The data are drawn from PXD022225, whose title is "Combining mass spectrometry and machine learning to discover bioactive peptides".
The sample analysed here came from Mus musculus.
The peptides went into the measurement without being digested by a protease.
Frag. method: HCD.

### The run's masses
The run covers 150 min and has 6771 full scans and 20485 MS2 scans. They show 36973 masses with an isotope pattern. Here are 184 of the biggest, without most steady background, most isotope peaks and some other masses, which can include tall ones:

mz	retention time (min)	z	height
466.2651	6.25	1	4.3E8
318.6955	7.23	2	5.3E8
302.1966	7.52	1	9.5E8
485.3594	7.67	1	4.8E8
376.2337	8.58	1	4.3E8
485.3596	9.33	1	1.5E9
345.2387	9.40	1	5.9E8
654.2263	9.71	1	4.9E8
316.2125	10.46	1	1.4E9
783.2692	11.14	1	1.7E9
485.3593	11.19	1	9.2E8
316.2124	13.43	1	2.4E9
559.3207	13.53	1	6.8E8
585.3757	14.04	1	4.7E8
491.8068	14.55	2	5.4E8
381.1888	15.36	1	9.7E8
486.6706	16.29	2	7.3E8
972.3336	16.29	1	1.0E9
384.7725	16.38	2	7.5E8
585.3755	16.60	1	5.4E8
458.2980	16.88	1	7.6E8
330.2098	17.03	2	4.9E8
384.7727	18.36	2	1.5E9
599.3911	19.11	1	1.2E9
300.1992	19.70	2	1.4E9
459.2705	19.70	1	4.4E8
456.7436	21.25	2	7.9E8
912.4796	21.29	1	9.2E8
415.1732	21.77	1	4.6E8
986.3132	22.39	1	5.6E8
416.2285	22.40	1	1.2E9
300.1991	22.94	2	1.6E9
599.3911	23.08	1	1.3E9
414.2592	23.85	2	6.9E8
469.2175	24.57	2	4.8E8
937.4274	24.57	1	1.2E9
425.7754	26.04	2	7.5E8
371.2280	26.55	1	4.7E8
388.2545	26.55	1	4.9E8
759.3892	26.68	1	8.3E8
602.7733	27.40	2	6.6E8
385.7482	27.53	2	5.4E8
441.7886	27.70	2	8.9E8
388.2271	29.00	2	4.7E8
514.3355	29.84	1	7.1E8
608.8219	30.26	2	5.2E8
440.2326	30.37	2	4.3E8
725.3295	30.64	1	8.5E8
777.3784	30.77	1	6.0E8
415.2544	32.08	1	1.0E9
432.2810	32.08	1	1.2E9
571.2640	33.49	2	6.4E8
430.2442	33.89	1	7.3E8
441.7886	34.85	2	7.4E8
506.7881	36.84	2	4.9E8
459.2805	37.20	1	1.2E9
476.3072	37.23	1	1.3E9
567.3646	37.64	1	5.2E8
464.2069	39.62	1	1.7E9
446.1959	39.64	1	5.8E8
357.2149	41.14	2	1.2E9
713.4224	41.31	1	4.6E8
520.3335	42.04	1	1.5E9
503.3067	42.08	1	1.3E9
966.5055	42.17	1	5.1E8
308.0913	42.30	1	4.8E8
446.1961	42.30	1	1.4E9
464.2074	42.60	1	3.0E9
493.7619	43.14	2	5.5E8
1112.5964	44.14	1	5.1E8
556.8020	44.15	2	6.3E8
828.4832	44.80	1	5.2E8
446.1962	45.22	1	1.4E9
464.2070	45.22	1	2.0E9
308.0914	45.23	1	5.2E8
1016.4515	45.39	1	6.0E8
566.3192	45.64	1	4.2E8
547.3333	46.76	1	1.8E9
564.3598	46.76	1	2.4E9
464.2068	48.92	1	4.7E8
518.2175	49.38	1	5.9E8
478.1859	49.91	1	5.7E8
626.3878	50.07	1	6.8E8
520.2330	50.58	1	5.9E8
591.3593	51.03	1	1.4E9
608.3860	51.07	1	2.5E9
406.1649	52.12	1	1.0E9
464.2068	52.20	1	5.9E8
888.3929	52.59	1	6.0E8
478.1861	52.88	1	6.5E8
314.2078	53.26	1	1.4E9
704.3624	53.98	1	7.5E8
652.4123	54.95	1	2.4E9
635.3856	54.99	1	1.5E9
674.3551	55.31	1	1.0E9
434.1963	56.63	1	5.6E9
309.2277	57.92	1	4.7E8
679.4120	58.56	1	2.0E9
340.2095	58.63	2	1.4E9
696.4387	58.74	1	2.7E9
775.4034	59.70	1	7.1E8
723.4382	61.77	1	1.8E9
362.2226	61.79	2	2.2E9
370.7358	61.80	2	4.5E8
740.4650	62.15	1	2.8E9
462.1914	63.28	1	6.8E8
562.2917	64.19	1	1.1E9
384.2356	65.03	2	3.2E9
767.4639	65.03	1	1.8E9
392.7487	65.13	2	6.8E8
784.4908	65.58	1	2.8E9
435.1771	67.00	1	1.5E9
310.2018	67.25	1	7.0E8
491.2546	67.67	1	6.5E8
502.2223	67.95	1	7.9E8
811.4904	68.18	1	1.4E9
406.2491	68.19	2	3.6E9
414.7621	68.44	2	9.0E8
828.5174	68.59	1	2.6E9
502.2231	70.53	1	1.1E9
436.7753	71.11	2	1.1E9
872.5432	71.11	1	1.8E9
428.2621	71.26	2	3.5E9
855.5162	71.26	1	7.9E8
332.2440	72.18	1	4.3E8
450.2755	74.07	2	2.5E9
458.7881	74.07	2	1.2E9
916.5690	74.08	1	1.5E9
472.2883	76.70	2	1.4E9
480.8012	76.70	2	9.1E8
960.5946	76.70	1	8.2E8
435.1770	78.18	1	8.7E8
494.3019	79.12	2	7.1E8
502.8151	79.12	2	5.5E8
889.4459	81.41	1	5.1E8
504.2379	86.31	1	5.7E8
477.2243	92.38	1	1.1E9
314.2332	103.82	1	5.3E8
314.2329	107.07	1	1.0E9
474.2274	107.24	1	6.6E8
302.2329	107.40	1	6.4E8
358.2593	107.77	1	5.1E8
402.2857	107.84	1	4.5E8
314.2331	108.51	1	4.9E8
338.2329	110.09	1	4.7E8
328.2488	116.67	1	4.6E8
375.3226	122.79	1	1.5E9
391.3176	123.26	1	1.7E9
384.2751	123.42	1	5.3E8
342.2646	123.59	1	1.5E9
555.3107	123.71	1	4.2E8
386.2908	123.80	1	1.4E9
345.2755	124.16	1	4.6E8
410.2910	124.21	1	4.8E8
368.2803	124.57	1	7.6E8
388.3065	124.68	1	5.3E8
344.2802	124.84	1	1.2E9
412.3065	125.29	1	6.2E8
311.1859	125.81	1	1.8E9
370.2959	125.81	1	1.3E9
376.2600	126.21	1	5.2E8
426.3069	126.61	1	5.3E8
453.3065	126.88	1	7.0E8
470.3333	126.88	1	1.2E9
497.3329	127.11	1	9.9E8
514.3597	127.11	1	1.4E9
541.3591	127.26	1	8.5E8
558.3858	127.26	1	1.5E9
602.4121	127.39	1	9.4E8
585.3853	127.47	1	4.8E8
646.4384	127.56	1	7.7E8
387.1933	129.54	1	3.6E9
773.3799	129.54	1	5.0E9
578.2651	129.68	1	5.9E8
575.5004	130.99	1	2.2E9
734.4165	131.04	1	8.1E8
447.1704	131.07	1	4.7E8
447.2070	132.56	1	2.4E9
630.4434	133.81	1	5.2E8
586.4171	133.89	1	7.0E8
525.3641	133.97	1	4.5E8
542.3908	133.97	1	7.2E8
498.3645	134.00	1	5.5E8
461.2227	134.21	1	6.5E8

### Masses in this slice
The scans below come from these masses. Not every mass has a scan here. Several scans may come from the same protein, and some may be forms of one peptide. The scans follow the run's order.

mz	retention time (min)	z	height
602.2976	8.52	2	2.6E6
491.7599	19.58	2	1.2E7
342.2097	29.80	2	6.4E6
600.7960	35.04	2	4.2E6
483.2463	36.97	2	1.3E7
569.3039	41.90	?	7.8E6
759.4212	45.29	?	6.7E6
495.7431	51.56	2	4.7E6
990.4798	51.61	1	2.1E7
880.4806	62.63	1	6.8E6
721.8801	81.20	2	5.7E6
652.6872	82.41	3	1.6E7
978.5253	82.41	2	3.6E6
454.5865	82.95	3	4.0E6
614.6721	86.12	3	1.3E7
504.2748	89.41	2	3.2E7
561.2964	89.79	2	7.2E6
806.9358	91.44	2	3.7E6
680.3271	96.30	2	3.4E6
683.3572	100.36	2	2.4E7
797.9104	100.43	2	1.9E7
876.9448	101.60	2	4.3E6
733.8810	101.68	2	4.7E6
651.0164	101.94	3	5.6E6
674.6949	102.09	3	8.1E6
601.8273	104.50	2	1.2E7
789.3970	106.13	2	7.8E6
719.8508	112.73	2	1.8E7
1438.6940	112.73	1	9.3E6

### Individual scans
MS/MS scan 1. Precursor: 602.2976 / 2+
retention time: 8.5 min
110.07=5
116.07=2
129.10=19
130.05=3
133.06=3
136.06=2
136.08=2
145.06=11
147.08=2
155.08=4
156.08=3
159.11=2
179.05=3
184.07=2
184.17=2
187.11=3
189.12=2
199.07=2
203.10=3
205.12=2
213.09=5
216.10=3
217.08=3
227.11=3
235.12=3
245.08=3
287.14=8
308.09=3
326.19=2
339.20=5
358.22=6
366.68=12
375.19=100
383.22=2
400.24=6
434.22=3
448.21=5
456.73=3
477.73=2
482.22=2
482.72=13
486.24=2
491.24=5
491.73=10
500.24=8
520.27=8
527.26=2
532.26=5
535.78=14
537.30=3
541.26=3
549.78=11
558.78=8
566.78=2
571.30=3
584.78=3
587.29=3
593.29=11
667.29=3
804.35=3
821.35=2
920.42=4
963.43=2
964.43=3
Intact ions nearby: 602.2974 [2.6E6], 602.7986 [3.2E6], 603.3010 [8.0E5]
Possible peptides:
* SRRHPDYSVS 99%
Peak annotations: 110.07 = imm H, 136.08 = imm Y, 187.11 = y2-H2O, 205.12 = y2, 213.09 = PD internal, 227.11 = b2-NH3, 235.12 = HP internal, 366.68 = b6-NH3 2+, 375.19 = b6 2+, 383.22 = b3-NH3, 400.24 = b3, 448.21 = b7-NH3 2+, 456.73 = b7 2+, 491.24 = b8-H2O 2+, 491.73 = b8-NH3 2+, 500.24 = b8 2+, 520.27 = b4-NH3, 537.30 = b4, 541.26 = b9-NH3 2+, 549.78 = b9 2+, 558.78 = y9 2+, 593.29 = precursor-H2O 2+, 667.29 = y6, 804.35 = y7

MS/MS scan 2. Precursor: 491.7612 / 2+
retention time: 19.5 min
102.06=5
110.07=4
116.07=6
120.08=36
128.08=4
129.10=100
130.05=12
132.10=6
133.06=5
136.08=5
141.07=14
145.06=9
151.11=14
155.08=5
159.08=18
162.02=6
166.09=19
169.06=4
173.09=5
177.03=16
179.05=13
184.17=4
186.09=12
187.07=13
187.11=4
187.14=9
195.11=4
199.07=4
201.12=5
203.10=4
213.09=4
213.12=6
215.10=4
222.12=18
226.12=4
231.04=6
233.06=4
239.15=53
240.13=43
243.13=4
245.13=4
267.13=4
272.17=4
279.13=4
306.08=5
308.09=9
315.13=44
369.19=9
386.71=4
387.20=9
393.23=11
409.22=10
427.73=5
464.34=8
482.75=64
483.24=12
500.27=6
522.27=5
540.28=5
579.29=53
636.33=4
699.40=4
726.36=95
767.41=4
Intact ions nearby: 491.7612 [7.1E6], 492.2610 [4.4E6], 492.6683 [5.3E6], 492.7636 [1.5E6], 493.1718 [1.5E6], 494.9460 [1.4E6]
Possible peptides:
* QKFGERAF 99%
Peak annotations: 102.06 = imm E, 120.08 = imm F, 159.08 = GE-CO internal, 166.09 = y1, 169.06 = GE-H2O internal, 187.07 = GE internal, 222.12 = b4-H2O 2+, 239.15 = b2-H2O, 240.13 = b2-NH3, 387.20 = b3-NH3, 393.23 = y3, 409.22 = b7 2+, 427.73 = y7 2+, 482.75 = precursor-H2O 2+, 483.24 = precursor-NH3 2+, 522.27 = y4, 579.29 = y5, 726.36 = y6

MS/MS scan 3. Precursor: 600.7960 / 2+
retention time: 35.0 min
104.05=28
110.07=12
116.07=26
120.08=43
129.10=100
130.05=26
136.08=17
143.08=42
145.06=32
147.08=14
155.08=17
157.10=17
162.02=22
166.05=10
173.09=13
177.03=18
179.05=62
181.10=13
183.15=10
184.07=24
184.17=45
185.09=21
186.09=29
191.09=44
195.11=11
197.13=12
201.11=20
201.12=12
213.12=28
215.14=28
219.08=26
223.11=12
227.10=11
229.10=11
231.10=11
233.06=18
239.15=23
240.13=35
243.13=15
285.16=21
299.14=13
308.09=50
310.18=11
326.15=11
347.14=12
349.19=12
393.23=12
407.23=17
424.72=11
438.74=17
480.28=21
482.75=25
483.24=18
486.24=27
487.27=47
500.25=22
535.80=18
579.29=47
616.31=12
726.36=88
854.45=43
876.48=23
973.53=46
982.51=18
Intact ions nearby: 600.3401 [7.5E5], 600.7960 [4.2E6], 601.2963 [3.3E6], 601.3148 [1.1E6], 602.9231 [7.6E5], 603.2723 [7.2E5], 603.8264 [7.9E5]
Compared with scan 2, the neutral mass is about 218.07 Da heavier. The peaks in common include scan 2's y3, y5 and y6.
Possible peptides:
* SMQKFGERAF 99%
Peak annotations: 104.05 = imm M, 120.08 = imm F, 191.09 = a2, 219.08 = b2, 347.14 = b3, 393.23 = y3, 482.75 = y8-H2O 2+, 483.24 = y8-NH3 2+, 579.29 = y5, 726.36 = y6, 854.45 = y7, 982.51 = y8

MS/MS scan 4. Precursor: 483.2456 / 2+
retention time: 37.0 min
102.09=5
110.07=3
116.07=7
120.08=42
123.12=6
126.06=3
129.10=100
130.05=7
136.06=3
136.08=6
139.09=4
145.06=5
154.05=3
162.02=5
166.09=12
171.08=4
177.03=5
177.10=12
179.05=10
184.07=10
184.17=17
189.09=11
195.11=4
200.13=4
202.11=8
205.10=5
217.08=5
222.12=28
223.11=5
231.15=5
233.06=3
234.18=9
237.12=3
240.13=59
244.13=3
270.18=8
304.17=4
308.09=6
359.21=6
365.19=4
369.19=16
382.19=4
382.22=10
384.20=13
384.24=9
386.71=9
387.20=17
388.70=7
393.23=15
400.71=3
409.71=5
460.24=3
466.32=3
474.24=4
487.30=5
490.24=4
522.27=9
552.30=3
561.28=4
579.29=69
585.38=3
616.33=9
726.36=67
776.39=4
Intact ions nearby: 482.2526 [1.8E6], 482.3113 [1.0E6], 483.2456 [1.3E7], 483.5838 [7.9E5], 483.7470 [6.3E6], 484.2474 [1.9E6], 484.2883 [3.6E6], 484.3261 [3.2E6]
Compared with scan 2, this peptide measures about 17.03 Da lighter. Shared peaks include that scan's y1, y3, y4, y5 and y6. Shifted by that mass, divided by the ion's charge: that scan's b7 2+ to 400.71.
Possible peptides:
* [-17.0265]-QKFGERAF 99%
Peak annotations: 120.08 = imm F, 166.09 = y1, 177.10 = FG-CO internal, 205.10 = FG internal, 222.12 = b2-H2O, 223.11 = b2-NH3, 237.12 = y2, 240.13 = b2, 359.21 = a3, 365.19 = b6 2+, 369.19 = b3-H2O, 387.20 = b3, 393.23 = y3, 400.71 = b7 2+, 474.24 = precursor-H2O 2+, 490.24 = FGER internal, 522.27 = y4, 561.28 = y5-H2O, 579.29 = y5, 726.36 = y6

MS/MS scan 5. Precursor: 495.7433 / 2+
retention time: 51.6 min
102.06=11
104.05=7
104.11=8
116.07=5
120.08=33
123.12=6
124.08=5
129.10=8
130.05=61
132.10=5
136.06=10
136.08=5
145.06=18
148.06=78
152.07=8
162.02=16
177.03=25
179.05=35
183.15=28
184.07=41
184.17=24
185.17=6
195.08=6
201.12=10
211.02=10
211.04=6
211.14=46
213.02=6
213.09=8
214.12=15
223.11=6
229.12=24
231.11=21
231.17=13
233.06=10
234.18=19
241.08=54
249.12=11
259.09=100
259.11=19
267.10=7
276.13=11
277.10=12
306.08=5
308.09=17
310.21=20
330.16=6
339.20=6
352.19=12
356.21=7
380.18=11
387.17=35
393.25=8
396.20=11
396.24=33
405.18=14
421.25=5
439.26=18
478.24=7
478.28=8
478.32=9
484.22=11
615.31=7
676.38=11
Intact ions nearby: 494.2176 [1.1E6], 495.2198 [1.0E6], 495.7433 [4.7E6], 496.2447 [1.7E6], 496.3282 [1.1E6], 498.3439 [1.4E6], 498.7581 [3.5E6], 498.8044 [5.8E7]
Possible peptides:
* EFQPLVEE 98%
Peak annotations: 102.06 = a1, 120.08 = imm F, 130.05 = y1-H2O, 148.06 = y1, 249.12 = a2, 259.09 = y2-H2O, 259.11 = b2-H2O, 277.10 = y2, 310.21 = PLV internal, 339.20 = QPL internal, 387.17 = b3-H2O, 405.18 = b3, 439.26 = PLVE internal, 484.22 = b4-H2O, 615.31 = b5

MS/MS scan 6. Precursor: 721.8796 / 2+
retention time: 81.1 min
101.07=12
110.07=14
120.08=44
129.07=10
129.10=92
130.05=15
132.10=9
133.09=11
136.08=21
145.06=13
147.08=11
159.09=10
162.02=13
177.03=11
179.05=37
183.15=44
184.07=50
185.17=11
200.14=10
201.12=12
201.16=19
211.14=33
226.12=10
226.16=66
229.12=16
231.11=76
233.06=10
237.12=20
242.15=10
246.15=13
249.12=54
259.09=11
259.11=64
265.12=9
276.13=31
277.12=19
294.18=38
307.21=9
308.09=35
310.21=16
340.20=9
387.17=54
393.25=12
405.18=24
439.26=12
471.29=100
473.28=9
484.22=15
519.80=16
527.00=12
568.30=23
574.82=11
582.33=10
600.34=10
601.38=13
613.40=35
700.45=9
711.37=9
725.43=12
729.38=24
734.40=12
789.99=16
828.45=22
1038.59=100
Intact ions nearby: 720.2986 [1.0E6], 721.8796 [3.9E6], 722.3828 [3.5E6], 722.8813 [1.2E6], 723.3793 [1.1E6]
Compared with scan 5, this peptide measures about 452.27 Da heavier. Shared peaks include that scan's b3. Moved by the same mass: that scan's y1 to 600.34 (y5 here), y2 to 729.38 (y6 here).
Possible peptides:
* EFQPLVEEPKNL 99%
Peak annotations: 101.07 = imm Q, 120.08 = imm F, 132.10 = y1, 229.12 = y2-NH3, 246.15 = y2, 249.12 = a2, 259.11 = b2-H2O, 277.12 = b2, 310.21 = PLV internal, 340.20 = PKN internal, 387.17 = b3-H2O, 405.18 = b3, 439.26 = PLVE internal, 471.29 = y4, 484.22 = b4-H2O, 519.80 = y9 2+, 568.30 = PLVEE internal, 574.82 = y10-H2O 2+, 582.33 = y5-H2O, 600.34 = y5, 711.37 = y6-H2O, 729.38 = y6, 828.45 = y7, 1038.59 = y9

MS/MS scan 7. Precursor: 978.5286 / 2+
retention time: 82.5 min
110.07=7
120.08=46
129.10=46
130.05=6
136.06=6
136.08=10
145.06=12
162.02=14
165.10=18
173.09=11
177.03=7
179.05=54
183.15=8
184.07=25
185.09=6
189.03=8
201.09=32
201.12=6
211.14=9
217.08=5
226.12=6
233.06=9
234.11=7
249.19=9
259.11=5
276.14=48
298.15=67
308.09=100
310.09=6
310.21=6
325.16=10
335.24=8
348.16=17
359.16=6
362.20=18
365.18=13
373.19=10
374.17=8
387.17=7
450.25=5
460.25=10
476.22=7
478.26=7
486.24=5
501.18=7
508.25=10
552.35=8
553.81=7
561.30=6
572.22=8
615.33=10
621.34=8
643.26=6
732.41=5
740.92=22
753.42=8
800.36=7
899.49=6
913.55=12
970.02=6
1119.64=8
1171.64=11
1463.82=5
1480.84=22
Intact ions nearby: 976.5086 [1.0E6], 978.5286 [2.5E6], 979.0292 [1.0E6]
Possible peptides:
* AEFQPLVEEPKNLVKTN 90%
Peak annotations: 120.08 = imm F, 173.09 = a2, 201.09 = b2, 217.08 = y2-NH3, 234.11 = y2, 310.21 = PLV internal, 348.16 = b3, 362.20 = y3, 373.19 = FQP internal, 476.22 = b4, 552.35 = PKNLV internal, 732.41 = y13-NH3 2+, 740.92 = y13 2+, 913.55 = y8, 970.02 = precursor-NH3 2+, 1171.64 = y10, 1463.82 = y13-NH3, 1480.84 = y13

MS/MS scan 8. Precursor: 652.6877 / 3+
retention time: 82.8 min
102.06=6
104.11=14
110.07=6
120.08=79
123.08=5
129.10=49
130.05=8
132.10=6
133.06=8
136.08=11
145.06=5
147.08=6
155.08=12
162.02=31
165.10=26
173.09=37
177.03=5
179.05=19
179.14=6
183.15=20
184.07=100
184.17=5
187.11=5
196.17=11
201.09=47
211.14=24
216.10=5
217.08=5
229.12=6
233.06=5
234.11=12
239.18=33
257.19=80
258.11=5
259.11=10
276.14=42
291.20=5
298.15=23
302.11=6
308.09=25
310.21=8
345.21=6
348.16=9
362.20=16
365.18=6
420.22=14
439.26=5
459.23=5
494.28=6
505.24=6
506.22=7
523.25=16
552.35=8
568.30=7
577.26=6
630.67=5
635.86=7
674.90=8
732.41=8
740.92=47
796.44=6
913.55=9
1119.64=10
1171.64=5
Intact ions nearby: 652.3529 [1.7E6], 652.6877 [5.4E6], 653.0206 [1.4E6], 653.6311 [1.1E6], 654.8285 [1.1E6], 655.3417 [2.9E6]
Same neutral mass as scan 7, at another charge and at about the same time. The peaks in common include scan 7's b2, b3, y2, y3, y8, y10 and y13 2+.
Possible peptides:
* AEFQPLVEEPKNLVKTN 99%
Peak annotations: 102.06 = imm E, 120.08 = imm F, 133.06 = y1, 173.09 = a2, 201.09 = b2, 216.10 = y2-H2O, 217.08 = y2-NH3, 234.11 = y2, 310.21 = PLV internal, 348.16 = b3, 362.20 = y3, 439.26 = PLVE internal, 552.35 = PKNLV internal, 568.30 = PLVEE internal, 635.86 = y11 2+, 732.41 = y13-NH3 2+, 740.92 = y13 2+, 796.44 = y14-NH3 2+, 913.55 = y8, 1171.64 = y10

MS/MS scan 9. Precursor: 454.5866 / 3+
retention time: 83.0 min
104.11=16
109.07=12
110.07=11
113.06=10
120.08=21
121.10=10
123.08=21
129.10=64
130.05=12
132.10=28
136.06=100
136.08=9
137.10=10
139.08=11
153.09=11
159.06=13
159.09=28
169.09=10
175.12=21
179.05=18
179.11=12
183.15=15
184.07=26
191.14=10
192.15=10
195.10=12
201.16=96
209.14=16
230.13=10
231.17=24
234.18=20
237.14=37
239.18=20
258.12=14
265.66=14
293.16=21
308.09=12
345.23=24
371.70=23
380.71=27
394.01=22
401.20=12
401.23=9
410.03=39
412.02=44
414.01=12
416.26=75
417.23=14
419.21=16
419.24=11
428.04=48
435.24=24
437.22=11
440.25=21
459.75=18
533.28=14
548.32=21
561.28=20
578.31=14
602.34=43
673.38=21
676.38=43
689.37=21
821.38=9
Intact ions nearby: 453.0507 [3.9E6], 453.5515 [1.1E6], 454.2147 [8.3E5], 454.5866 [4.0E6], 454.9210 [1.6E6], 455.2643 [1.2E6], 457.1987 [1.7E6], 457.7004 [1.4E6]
Possible peptides:
* GERAFKAWAVAR 99%
Peak annotations: 120.08 = imm F, 159.09 = imm W, 175.12 = y1, 293.16 = y5-NH3 2+, 345.23 = y3, 371.70 = b7-H2O 2+, 380.71 = b7 2+, 416.26 = y4, 533.28 = a5, 561.28 = b5, 602.34 = y5, 673.38 = y6, 689.37 = b6

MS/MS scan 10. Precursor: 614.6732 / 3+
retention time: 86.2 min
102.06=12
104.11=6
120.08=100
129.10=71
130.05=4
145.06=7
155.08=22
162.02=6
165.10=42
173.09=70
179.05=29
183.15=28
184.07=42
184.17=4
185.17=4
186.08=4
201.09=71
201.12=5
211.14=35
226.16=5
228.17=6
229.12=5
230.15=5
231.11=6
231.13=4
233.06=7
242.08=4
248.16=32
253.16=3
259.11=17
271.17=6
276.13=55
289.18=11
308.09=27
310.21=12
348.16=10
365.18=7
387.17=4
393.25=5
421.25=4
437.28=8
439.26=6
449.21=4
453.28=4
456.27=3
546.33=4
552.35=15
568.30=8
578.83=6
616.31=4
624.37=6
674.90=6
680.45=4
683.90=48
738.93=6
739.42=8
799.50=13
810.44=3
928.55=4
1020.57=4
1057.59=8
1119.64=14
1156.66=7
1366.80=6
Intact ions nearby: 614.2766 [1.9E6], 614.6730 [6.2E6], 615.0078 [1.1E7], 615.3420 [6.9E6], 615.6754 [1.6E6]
Relative to scan 8, this peptide measures about 114.04 Da lighter. The peaks in common include that scan's b2 and b3. Moved by the same mass, divided by the ion's charge: scan 8's y3 to 248.16 (y2 here), y8 to 799.50 (y7 here), y10 to 1057.59 (y9 here), y11 2+ to 578.83 (y10 2+ here), y13 2+ to 683.90 (y12 2+ here).
Possible peptides:
* AEFQPLVEEPKNLVKT 99%
Peak annotations: 102.06 = y1-H2O, 120.08 = imm F, 173.09 = a2, 183.15 = PL-CO internal, 201.09 = b2, 201.12 = VE-CO internal, 211.14 = PL internal, 226.16 = PK internal, 228.17 = VK internal, 229.12 = VE internal, 230.15 = y2-H2O, 231.13 = y2-NH3, 248.16 = y2, 276.13 = FQ internal, 310.21 = PLV internal, 348.16 = b3, 439.26 = PLVE internal, 453.28 = PKNL internal, 552.35 = PKNLV internal, 568.30 = PLVEE internal, 578.83 = y10 2+, 674.90 = y12-H2O 2+, 680.45 = PKNLVK internal, 683.90 = y12 2+, 738.93 = y13-H2O 2+, 739.42 = y13-NH3 2+, 799.50 = y7, 928.55 = y8, 1057.59 = y9, 1156.66 = y10, 1366.80 = y12

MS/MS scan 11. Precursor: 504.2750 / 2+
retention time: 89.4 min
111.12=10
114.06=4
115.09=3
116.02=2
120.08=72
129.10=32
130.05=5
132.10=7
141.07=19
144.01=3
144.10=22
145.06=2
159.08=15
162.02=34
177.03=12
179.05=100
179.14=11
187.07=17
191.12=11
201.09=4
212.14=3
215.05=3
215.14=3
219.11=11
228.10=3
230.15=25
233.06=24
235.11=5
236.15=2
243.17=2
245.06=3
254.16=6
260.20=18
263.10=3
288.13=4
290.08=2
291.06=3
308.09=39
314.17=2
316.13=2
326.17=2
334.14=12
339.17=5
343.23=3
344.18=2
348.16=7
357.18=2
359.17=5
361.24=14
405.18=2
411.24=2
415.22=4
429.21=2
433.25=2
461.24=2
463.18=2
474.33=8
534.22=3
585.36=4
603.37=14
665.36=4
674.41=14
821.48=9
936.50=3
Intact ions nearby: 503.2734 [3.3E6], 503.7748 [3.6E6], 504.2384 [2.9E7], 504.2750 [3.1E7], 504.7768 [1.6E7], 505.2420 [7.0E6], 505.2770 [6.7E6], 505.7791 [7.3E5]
Possible peptides:
* ADFAEITKL 99%
Peak annotations: 120.08 = imm F, 132.10 = y1, 159.08 = a2, 187.07 = b2, 243.17 = y2-NH3, 260.20 = y2, 314.17 = AEI internal, 316.13 = b3-H2O, 326.17 = EIT-H2O internal, 334.14 = b3, 343.23 = y3-H2O, 344.18 = EIT internal, 348.16 = FAE internal, 361.24 = y3, 405.18 = b4, 411.24 = y7 2+, 415.22 = AEIT internal, 461.24 = FAEI internal, 463.18 = DFAE internal, 474.33 = y4, 534.22 = b5, 585.36 = y5-H2O, 603.37 = y5, 674.41 = y6, 821.48 = y7, 936.50 = y8

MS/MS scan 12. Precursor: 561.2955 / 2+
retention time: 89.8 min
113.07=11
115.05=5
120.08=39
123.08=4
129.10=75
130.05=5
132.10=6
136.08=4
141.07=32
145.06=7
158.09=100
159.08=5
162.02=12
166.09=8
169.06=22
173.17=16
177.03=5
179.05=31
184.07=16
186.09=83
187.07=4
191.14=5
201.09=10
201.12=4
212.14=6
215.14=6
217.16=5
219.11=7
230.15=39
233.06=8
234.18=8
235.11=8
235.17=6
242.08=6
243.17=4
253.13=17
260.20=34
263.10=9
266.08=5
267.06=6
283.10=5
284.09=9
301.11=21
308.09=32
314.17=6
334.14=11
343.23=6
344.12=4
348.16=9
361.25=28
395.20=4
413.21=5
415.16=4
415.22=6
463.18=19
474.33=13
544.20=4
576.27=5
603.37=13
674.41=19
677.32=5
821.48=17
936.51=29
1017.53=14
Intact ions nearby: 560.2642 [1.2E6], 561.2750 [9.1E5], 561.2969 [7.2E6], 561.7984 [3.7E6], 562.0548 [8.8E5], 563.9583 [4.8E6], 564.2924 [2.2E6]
Relative to scan 11, the neutral mass is about 114.04 Da heavier. Shared peaks include scan 11's y1, y2, y3, y4, y5, y6, y7 and y8. Shifted by that mass: that scan's b2 to 301.11 (b3 here).
Possible peptides:
* NADFAEITKL 99%
Peak annotations: 120.08 = imm F, 132.10 = y1, 158.09 = a2, 159.08 = AD-CO internal, 169.06 = b2-NH3, 186.09 = b2, 187.07 = AD internal, 201.09 = AE internal, 212.14 = TK-H2O internal, 215.14 = IT internal, 219.11 = FA internal, 230.15 = TK internal, 235.11 = DF-CO internal, 243.17 = y2-NH3, 260.20 = y2, 263.10 = DF internal, 283.10 = b3-H2O, 284.09 = b3-NH3, 301.11 = b3, 314.17 = AEI internal, 334.14 = ADF internal, 343.23 = y3-H2O, 348.16 = FAE internal, 361.25 = y3, 415.22 = AEIT internal, 463.18 = DFAE internal, 474.33 = y4, 603.37 = y5, 674.41 = y6, 821.48 = y7, 936.51 = y8

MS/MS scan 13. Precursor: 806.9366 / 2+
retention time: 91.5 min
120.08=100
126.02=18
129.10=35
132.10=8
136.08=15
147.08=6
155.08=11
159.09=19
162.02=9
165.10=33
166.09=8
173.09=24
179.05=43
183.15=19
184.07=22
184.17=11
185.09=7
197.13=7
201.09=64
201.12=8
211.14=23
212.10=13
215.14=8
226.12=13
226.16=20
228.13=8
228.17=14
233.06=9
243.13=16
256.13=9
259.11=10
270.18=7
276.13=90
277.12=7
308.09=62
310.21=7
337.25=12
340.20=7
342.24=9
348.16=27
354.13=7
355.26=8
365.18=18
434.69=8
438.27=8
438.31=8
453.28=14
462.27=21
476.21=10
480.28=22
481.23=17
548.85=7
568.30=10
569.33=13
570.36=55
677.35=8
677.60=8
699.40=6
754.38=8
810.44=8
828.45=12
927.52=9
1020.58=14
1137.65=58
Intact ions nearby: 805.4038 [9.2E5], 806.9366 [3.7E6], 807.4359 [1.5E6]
Relative to scan 10, this peptide measures about 229.14 Da lighter. Recurring here: that scan's b2 and b3. Moved by the same mass: that scan's y7 to 570.36 (y5 here), y8 to 699.40 (y6 here), y9 to 828.45 (y7 here), y10 to 927.52 (y8 here), y12 to 1137.65 (y10 here).
Possible peptides:
* AEFQPLVEEPKNLV 99%
Peak annotations: 120.08 = imm F, 173.09 = a2, 201.09 = b2, 310.21 = PLV internal, 340.20 = PKN internal, 348.16 = b3, 438.27 = QPLV internal, 453.28 = PKNL internal, 476.21 = b4, 568.30 = PLVEE internal, 569.33 = y10 2+, 570.36 = y5, 699.40 = y6, 810.44 = y7-H2O, 828.45 = y7, 927.52 = y8, 1137.65 = y10

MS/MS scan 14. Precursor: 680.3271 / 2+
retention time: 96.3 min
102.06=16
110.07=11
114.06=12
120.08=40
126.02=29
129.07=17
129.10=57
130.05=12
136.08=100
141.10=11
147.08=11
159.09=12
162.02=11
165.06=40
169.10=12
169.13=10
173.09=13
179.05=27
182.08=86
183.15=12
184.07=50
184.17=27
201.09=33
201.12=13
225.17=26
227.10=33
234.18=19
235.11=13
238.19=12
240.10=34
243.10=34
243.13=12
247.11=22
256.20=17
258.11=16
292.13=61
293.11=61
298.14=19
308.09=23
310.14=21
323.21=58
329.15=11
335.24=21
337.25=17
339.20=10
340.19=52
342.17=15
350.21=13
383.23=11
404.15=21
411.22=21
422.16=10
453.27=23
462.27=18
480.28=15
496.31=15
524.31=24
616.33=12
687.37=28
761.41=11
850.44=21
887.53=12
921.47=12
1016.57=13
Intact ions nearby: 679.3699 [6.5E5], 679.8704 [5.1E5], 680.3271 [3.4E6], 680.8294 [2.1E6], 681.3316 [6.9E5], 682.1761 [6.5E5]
Possible peptides:
* APELLYYAEQY 99%
Peak annotations: 102.06 = imm E, 136.08 = imm Y, 141.10 = a2, 169.10 = b2, 182.08 = y1, 292.13 = y2-H2O, 293.11 = y2-NH3, 298.14 = b3, 310.14 = y2, 329.15 = AEQ internal, 340.19 = PEL internal, 383.23 = a4, 411.22 = b4, 422.16 = y3-NH3, 453.27 = PELL internal, 496.31 = a5, 524.31 = b5, 616.33 = PELLY internal, 687.37 = b6, 850.44 = b7, 921.47 = b8

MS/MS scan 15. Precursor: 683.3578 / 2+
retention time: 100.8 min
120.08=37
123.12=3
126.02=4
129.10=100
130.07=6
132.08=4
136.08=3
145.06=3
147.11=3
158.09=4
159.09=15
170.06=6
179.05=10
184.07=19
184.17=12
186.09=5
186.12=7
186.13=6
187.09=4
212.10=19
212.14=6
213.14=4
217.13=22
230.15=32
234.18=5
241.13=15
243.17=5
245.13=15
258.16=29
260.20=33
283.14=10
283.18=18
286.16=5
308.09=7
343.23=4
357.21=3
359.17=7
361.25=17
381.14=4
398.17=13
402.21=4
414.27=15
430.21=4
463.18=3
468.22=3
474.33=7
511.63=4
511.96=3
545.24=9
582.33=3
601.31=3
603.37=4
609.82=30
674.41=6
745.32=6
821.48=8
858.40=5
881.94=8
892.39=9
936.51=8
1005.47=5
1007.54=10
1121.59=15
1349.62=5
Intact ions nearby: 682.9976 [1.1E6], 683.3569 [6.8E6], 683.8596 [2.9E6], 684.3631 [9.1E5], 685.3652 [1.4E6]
Against scan 12, the neutral mass is about 244.12 Da heavier. Recurring here: that scan's y2, y3, y4, y5, y6, y7 and y8. Shifted by that mass: that scan's b2 to 430.21 (b4 here), b3 to 545.24 (b5 here).
Possible peptides:
* FPNADFAEITKL 99%
Peak annotations: 120.08 = imm F, 217.13 = a2, 243.17 = y2-NH3, 245.13 = b2, 260.20 = y2, 283.14 = PNA internal, 343.23 = y3-H2O, 359.17 = b3, 361.25 = y3, 398.17 = PNAD internal, 402.21 = a4, 430.21 = b4, 463.18 = DFAE internal, 474.33 = y4, 545.24 = b5, 601.31 = y11-NH3 2+, 603.37 = y5, 609.82 = y11 2+, 674.41 = y6, 821.48 = y7, 892.39 = b8, 936.51 = y8, 1005.47 = b9, 1007.54 = y9, 1121.59 = y10

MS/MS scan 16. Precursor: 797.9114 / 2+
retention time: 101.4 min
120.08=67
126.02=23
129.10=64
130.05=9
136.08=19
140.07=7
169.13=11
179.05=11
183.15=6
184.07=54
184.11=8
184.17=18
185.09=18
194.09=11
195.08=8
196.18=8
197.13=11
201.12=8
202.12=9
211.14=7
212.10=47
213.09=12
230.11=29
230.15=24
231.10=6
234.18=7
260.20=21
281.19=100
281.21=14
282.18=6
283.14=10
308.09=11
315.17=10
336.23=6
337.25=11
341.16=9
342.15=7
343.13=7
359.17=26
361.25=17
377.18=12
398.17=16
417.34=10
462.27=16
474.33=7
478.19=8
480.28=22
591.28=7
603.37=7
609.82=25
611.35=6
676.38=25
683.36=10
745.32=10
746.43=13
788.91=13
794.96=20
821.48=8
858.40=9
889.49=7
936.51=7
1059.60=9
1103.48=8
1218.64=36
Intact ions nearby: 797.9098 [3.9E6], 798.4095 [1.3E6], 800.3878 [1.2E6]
Against scan 15, this peptide measures about 229.11 Da heavier. The peaks in common include scan 15's y2, y3, y4, y5, y7, y8 and y11 2+.
Possible peptides:
* QTFPNADFAEITKL 99%
Peak annotations: 120.08 = imm F, 202.12 = a2, 212.10 = b2-H2O, 213.09 = b2-NH3, 230.11 = b2, 260.20 = y2, 283.14 = PNA internal, 359.17 = b3-H2O, 361.25 = y3, 377.18 = b3, 398.17 = PNAD internal, 474.33 = y4, 603.37 = y5, 609.82 = y11 2+, 683.36 = y12 2+, 788.91 = precursor-H2O 2+, 821.48 = y7, 936.51 = y8, 1103.48 = b10-H2O, 1218.64 = y11

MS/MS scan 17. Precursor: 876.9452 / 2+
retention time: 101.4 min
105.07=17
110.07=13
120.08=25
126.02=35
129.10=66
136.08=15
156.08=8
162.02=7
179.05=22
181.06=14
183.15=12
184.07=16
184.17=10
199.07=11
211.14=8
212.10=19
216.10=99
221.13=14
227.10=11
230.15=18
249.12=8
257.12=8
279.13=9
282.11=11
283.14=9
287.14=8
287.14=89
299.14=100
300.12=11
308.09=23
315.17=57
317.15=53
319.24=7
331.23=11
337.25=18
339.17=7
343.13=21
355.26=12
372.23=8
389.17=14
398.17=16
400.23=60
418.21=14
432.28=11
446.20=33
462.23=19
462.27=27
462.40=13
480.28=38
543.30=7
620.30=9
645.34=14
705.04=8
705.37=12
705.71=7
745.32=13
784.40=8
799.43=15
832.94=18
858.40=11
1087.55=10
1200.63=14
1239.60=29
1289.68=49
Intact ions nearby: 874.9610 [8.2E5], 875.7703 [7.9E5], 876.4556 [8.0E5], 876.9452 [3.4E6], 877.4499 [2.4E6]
Possible peptides:
* SQTFPNADFAEITKLA 90%
Peak annotations: 120.08 = imm F, 199.07 = b2-NH3, 216.10 = b2, 283.14 = PNA internal, 299.14 = b3-H2O, 300.12 = b3-NH3, 317.15 = b3, 331.23 = y3, 398.17 = PNAD internal, 432.28 = y4, 446.20 = b4-H2O, 645.34 = y12 2+, 1289.68 = y12

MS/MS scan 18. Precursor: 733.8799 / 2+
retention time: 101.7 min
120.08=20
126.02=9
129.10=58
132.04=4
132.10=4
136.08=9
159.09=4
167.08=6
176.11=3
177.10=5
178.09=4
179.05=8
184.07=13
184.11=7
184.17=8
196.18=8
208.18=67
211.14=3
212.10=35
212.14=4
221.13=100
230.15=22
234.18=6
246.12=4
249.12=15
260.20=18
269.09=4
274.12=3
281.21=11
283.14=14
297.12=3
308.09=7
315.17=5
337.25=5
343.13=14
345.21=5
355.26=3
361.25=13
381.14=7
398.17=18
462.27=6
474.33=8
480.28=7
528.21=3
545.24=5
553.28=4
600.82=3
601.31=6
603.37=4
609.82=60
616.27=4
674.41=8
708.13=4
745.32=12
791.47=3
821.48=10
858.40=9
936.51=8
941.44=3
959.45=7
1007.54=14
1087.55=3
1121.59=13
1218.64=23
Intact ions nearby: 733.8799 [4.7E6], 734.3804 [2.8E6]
Compared with scan 15, this peptide measures about 101.04 Da heavier. Recurring here: scan 15's y4, y5, y6, y7, y8, y9, y10 and y11 2+.
Possible peptides:
* TFPNADFAEITKL 99%
Peak annotations: 120.08 = imm F, 132.10 = y1, 184.11 = PN-CO internal, 212.10 = PN internal, 212.14 = TK-H2O internal, 221.13 = a2, 230.15 = TK internal, 249.12 = b2, 260.20 = y2, 283.14 = PNA internal, 361.25 = y3, 398.17 = PNAD internal, 474.33 = y4, 545.24 = PNADF internal, 600.82 = y11-H2O 2+, 601.31 = y11-NH3 2+, 603.37 = y5, 609.82 = y11 2+, 616.27 = PNADFA internal, 674.41 = y6, 821.48 = y7, 936.51 = y8, 1007.54 = y9, 1121.59 = y10, 1218.64 = y11

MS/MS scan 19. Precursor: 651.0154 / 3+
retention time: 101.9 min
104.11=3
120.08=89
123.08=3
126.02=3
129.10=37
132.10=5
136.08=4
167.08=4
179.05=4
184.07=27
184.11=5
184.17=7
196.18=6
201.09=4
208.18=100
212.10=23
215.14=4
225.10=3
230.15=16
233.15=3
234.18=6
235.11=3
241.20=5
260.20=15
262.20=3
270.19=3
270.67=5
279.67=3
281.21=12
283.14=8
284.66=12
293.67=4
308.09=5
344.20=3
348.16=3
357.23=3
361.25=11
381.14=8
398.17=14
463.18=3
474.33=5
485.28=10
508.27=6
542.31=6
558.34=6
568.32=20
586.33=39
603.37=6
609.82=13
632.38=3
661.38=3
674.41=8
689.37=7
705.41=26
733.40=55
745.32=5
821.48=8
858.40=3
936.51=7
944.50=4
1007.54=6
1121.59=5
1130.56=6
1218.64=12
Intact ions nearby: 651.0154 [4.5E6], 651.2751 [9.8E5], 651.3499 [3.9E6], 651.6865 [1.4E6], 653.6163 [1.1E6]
Compared with scan 16, the neutral mass is about 356.22 Da heavier. The peaks in common include that scan's y2, y3, y4, y5, y7, y8, y11 and y11 2+. Shifted by that mass: that scan's b2 to 586.33 (b5 here), b3 to 733.40 (b6 here).
Possible peptides:
* RLSQTFPNADFAEITKL 99%
Peak annotations: 120.08 = imm F, 132.10 = y1, 184.11 = PN-CO internal, 201.09 = AE internal, 212.10 = PN internal, 215.14 = IT internal, 230.15 = TK internal, 260.20 = y2, 270.19 = b2, 283.14 = PNA internal, 284.66 = b5-H2O 2+, 293.67 = b5 2+, 348.16 = FAE internal, 357.23 = b3, 361.25 = y3, 398.17 = PNAD internal, 463.18 = DFAE internal, 474.33 = y4, 485.28 = b4, 508.27 = b9 2+, 558.34 = a5, 568.32 = b5-H2O, 586.33 = b5, 603.37 = y5, 609.82 = y11 2+, 674.41 = y6, 705.41 = a6, 733.40 = b6, 821.48 = y7, 936.51 = y8, 944.50 = b8, 1007.54 = y9, 1121.59 = y10, 1130.56 = b10, 1218.64 = y11

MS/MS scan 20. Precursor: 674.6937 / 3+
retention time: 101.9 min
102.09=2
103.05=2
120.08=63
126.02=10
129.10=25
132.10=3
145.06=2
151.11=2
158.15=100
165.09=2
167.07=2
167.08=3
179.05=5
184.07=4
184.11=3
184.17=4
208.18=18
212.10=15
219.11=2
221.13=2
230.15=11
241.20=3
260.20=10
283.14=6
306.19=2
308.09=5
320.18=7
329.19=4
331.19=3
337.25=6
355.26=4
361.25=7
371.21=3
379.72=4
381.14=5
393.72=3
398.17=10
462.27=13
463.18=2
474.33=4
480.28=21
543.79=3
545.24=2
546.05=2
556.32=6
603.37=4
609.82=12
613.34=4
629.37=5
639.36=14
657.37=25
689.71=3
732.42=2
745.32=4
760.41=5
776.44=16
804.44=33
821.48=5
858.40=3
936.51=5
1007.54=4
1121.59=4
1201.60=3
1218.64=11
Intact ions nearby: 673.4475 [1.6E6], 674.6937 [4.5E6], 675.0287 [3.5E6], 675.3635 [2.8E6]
Compared with scan 19, this peptide measures about 71.03 Da heavier. Shared peaks include that scan's y4, y5, y7, y8, y9, y10, y11 and y11 2+. Moved by the same mass, divided by the ion's charge: that scan's b4 to 556.32 (b5 here), b5 to 657.37 (b6 here), b5 2+ to 329.19 (b6 2+ here), b6 to 804.44 (b7 here), b9 2+ to 543.79 (b10 2+ here).
Possible peptides:
* ARLSQTFPNADFAEITKL 99%
Peak annotations: 120.08 = imm F, 132.10 = y1, 260.20 = y2, 283.14 = PNA internal, 320.18 = b6-H2O 2+, 329.19 = b6 2+, 361.25 = y3, 393.72 = b7-H2O 2+, 398.17 = PNAD internal, 463.18 = DFAE internal, 474.33 = y4, 543.79 = b10 2+, 545.24 = PNADF internal, 556.32 = b5, 603.37 = y5, 609.82 = y11 2+, 629.37 = a6, 639.36 = b6-H2O, 657.37 = b6, 776.44 = a7, 804.44 = b7, 821.48 = y7, 936.51 = y8, 1007.54 = y9, 1121.59 = y10, 1201.60 = b11, 1218.64 = y11

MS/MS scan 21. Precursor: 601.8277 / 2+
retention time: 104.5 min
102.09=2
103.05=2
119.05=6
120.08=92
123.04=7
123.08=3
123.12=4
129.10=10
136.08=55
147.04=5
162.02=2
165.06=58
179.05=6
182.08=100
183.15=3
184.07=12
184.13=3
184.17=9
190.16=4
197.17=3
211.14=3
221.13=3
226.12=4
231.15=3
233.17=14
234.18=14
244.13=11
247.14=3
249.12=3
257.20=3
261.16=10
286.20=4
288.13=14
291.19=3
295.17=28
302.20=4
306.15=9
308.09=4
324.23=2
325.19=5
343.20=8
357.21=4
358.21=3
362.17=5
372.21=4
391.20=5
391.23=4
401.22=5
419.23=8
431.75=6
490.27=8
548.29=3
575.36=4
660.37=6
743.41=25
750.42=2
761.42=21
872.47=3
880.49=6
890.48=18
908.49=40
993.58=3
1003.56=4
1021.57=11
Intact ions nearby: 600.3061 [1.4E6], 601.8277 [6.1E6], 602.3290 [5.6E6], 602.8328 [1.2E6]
Possible peptides:
* KDVFLGTFLY 99%
Peak annotations: 120.08 = imm F, 136.08 = imm Y, 182.08 = y1, 221.13 = TF-CO internal, 226.12 = b2-H2O, 233.17 = FL-CO internal, 244.13 = b2, 247.14 = VF internal, 249.12 = TF internal, 261.16 = FL internal, 288.13 = GTF-H2O internal, 295.17 = y2, 306.15 = GTF internal, 325.19 = b3-H2O, 343.20 = b3, 362.17 = DVF internal, 372.21 = b7-H2O 2+, 419.23 = FLGT internal, 490.27 = b4, 660.37 = b6, 743.41 = b7-H2O, 761.42 = b7, 880.49 = a8, 890.48 = b8-H2O, 908.49 = b8, 993.58 = a9, 1003.56 = b9-H2O, 1021.57 = b9

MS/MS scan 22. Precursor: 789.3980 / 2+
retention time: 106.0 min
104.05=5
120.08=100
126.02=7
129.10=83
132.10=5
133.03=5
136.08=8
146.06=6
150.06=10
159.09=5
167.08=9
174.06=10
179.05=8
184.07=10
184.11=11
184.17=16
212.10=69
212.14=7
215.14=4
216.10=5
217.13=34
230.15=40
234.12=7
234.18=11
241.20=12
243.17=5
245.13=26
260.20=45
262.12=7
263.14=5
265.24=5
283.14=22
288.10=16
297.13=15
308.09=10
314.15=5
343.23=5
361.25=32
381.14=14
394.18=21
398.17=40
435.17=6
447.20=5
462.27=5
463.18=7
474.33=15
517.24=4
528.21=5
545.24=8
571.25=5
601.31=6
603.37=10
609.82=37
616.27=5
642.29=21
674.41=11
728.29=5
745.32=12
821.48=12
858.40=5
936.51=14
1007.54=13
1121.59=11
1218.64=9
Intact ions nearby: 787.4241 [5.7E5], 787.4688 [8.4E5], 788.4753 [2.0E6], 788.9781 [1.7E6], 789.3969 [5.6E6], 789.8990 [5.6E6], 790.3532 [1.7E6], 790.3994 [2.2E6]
Relative to scan 16, the neutral mass is about 17.03 Da lighter. Shared peaks include that scan's y2, y3, y4, y5, y7, y8, y11 and y11 2+.
Possible peptides:
* [-17.0265]-QTFPNADFAEITKL 99%
Peak annotations: 120.08 = imm F, 132.10 = y1, 243.17 = y2-NH3, 260.20 = y2, 283.14 = PNA internal, 343.23 = y3-H2O, 361.25 = y3, 398.17 = PNAD internal, 463.18 = DFAE internal, 474.33 = y4, 545.24 = PNADF internal, 571.25 = b5, 601.31 = y11-NH3 2+, 603.37 = y5, 609.82 = y11 2+, 616.27 = PNADFA internal, 642.29 = b6, 674.41 = y6, 821.48 = y7, 936.51 = y8, 1007.54 = y9, 1121.59 = y10, 1218.64 = y11

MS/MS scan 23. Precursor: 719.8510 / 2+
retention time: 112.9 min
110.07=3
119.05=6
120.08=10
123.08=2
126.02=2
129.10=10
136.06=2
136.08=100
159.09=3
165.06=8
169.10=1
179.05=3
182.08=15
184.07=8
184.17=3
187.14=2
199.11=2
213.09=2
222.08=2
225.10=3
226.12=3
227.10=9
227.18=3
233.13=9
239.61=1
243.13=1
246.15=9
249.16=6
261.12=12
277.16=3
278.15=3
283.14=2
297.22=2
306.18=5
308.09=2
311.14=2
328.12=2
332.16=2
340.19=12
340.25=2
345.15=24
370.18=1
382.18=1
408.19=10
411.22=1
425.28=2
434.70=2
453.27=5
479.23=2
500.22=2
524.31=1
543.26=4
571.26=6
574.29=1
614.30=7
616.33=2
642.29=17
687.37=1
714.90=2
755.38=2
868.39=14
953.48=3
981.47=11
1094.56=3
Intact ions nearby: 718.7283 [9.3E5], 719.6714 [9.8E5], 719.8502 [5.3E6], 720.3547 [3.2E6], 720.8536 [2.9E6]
Possible peptides:
* PYFYAPELLYY 99%
Peak annotations: 120.08 = imm F, 136.08 = imm Y, 169.10 = AP internal, 182.08 = y1, 199.11 = PE-CO internal, 227.10 = PE internal, 227.18 = LL internal, 233.13 = a2, 243.13 = EL internal, 249.16 = LY-CO internal, 261.12 = b2, 277.16 = LY internal, 283.14 = YF-CO internal, 311.14 = YF internal, 332.16 = YAP internal, 340.19 = PEL internal, 345.15 = y2, 382.18 = FYA internal, 408.19 = b3, 411.22 = APEL internal, 453.27 = PELL internal, 479.23 = FYAP internal, 543.26 = a4, 571.26 = b4, 614.30 = a5, 616.33 = PELLY internal, 642.29 = b5, 868.39 = b7, 953.48 = a8, 981.47 = b8, 1094.56 = b9

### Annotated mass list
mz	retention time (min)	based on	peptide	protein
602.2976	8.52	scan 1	SRRHPDYSVS	Alb
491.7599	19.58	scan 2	QKFGERAF	Alb
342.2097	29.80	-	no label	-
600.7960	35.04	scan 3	SMQKFGERAF	Alb
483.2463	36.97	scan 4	[-17.0265]-QKFGERAF	Alb
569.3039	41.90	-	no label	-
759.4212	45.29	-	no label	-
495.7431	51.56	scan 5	EFQPLVEE	Alb
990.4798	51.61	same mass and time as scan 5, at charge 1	EFQPLVEE	Alb
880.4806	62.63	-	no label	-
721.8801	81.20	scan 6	EFQPLVEEPKNL	Alb
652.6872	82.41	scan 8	AEFQPLVEEPKNLVKTN	Alb
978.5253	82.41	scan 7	AEFQPLVEEPKNLVKTN	Alb
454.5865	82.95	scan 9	GERAFKAWAVAR	Alb
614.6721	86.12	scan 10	AEFQPLVEEPKNLVKT	Alb
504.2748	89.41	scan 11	ADFAEITKL	Alb
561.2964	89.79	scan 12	NADFAEITKL	Alb
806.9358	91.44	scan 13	AEFQPLVEEPKNLV	Alb
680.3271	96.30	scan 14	APELLYYAEQY	Alb
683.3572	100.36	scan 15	FPNADFAEITKL	Alb
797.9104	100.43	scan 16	QTFPNADFAEITKL	Alb
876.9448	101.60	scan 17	SQTFPNADFAEITKLA	Alb
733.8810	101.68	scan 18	TFPNADFAEITKL	Alb
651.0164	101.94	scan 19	RLSQTFPNADFAEITKL	Alb
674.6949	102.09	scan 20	ARLSQTFPNADFAEITKL	Alb
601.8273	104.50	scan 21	KDVFLGTFLY	Alb
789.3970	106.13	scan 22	[-17.0265]-QTFPNADFAEITKL	Alb
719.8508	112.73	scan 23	PYFYAPELLYY	Alb
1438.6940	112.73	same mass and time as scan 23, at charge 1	PYFYAPELLYY	Alb

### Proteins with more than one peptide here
- Scans 1, 2, 3, 4, 5, 6, 7, 8, 9, 10, 11, 12, 13, 14, 15, 16, 17, 18, 19, 20, 21, 22 and 23: 20 peptides of Albumin (Alb, P07724). These scans cover residues 171-185, 226-259, 347-356, 359-368 and 399-415 of its 608 residues.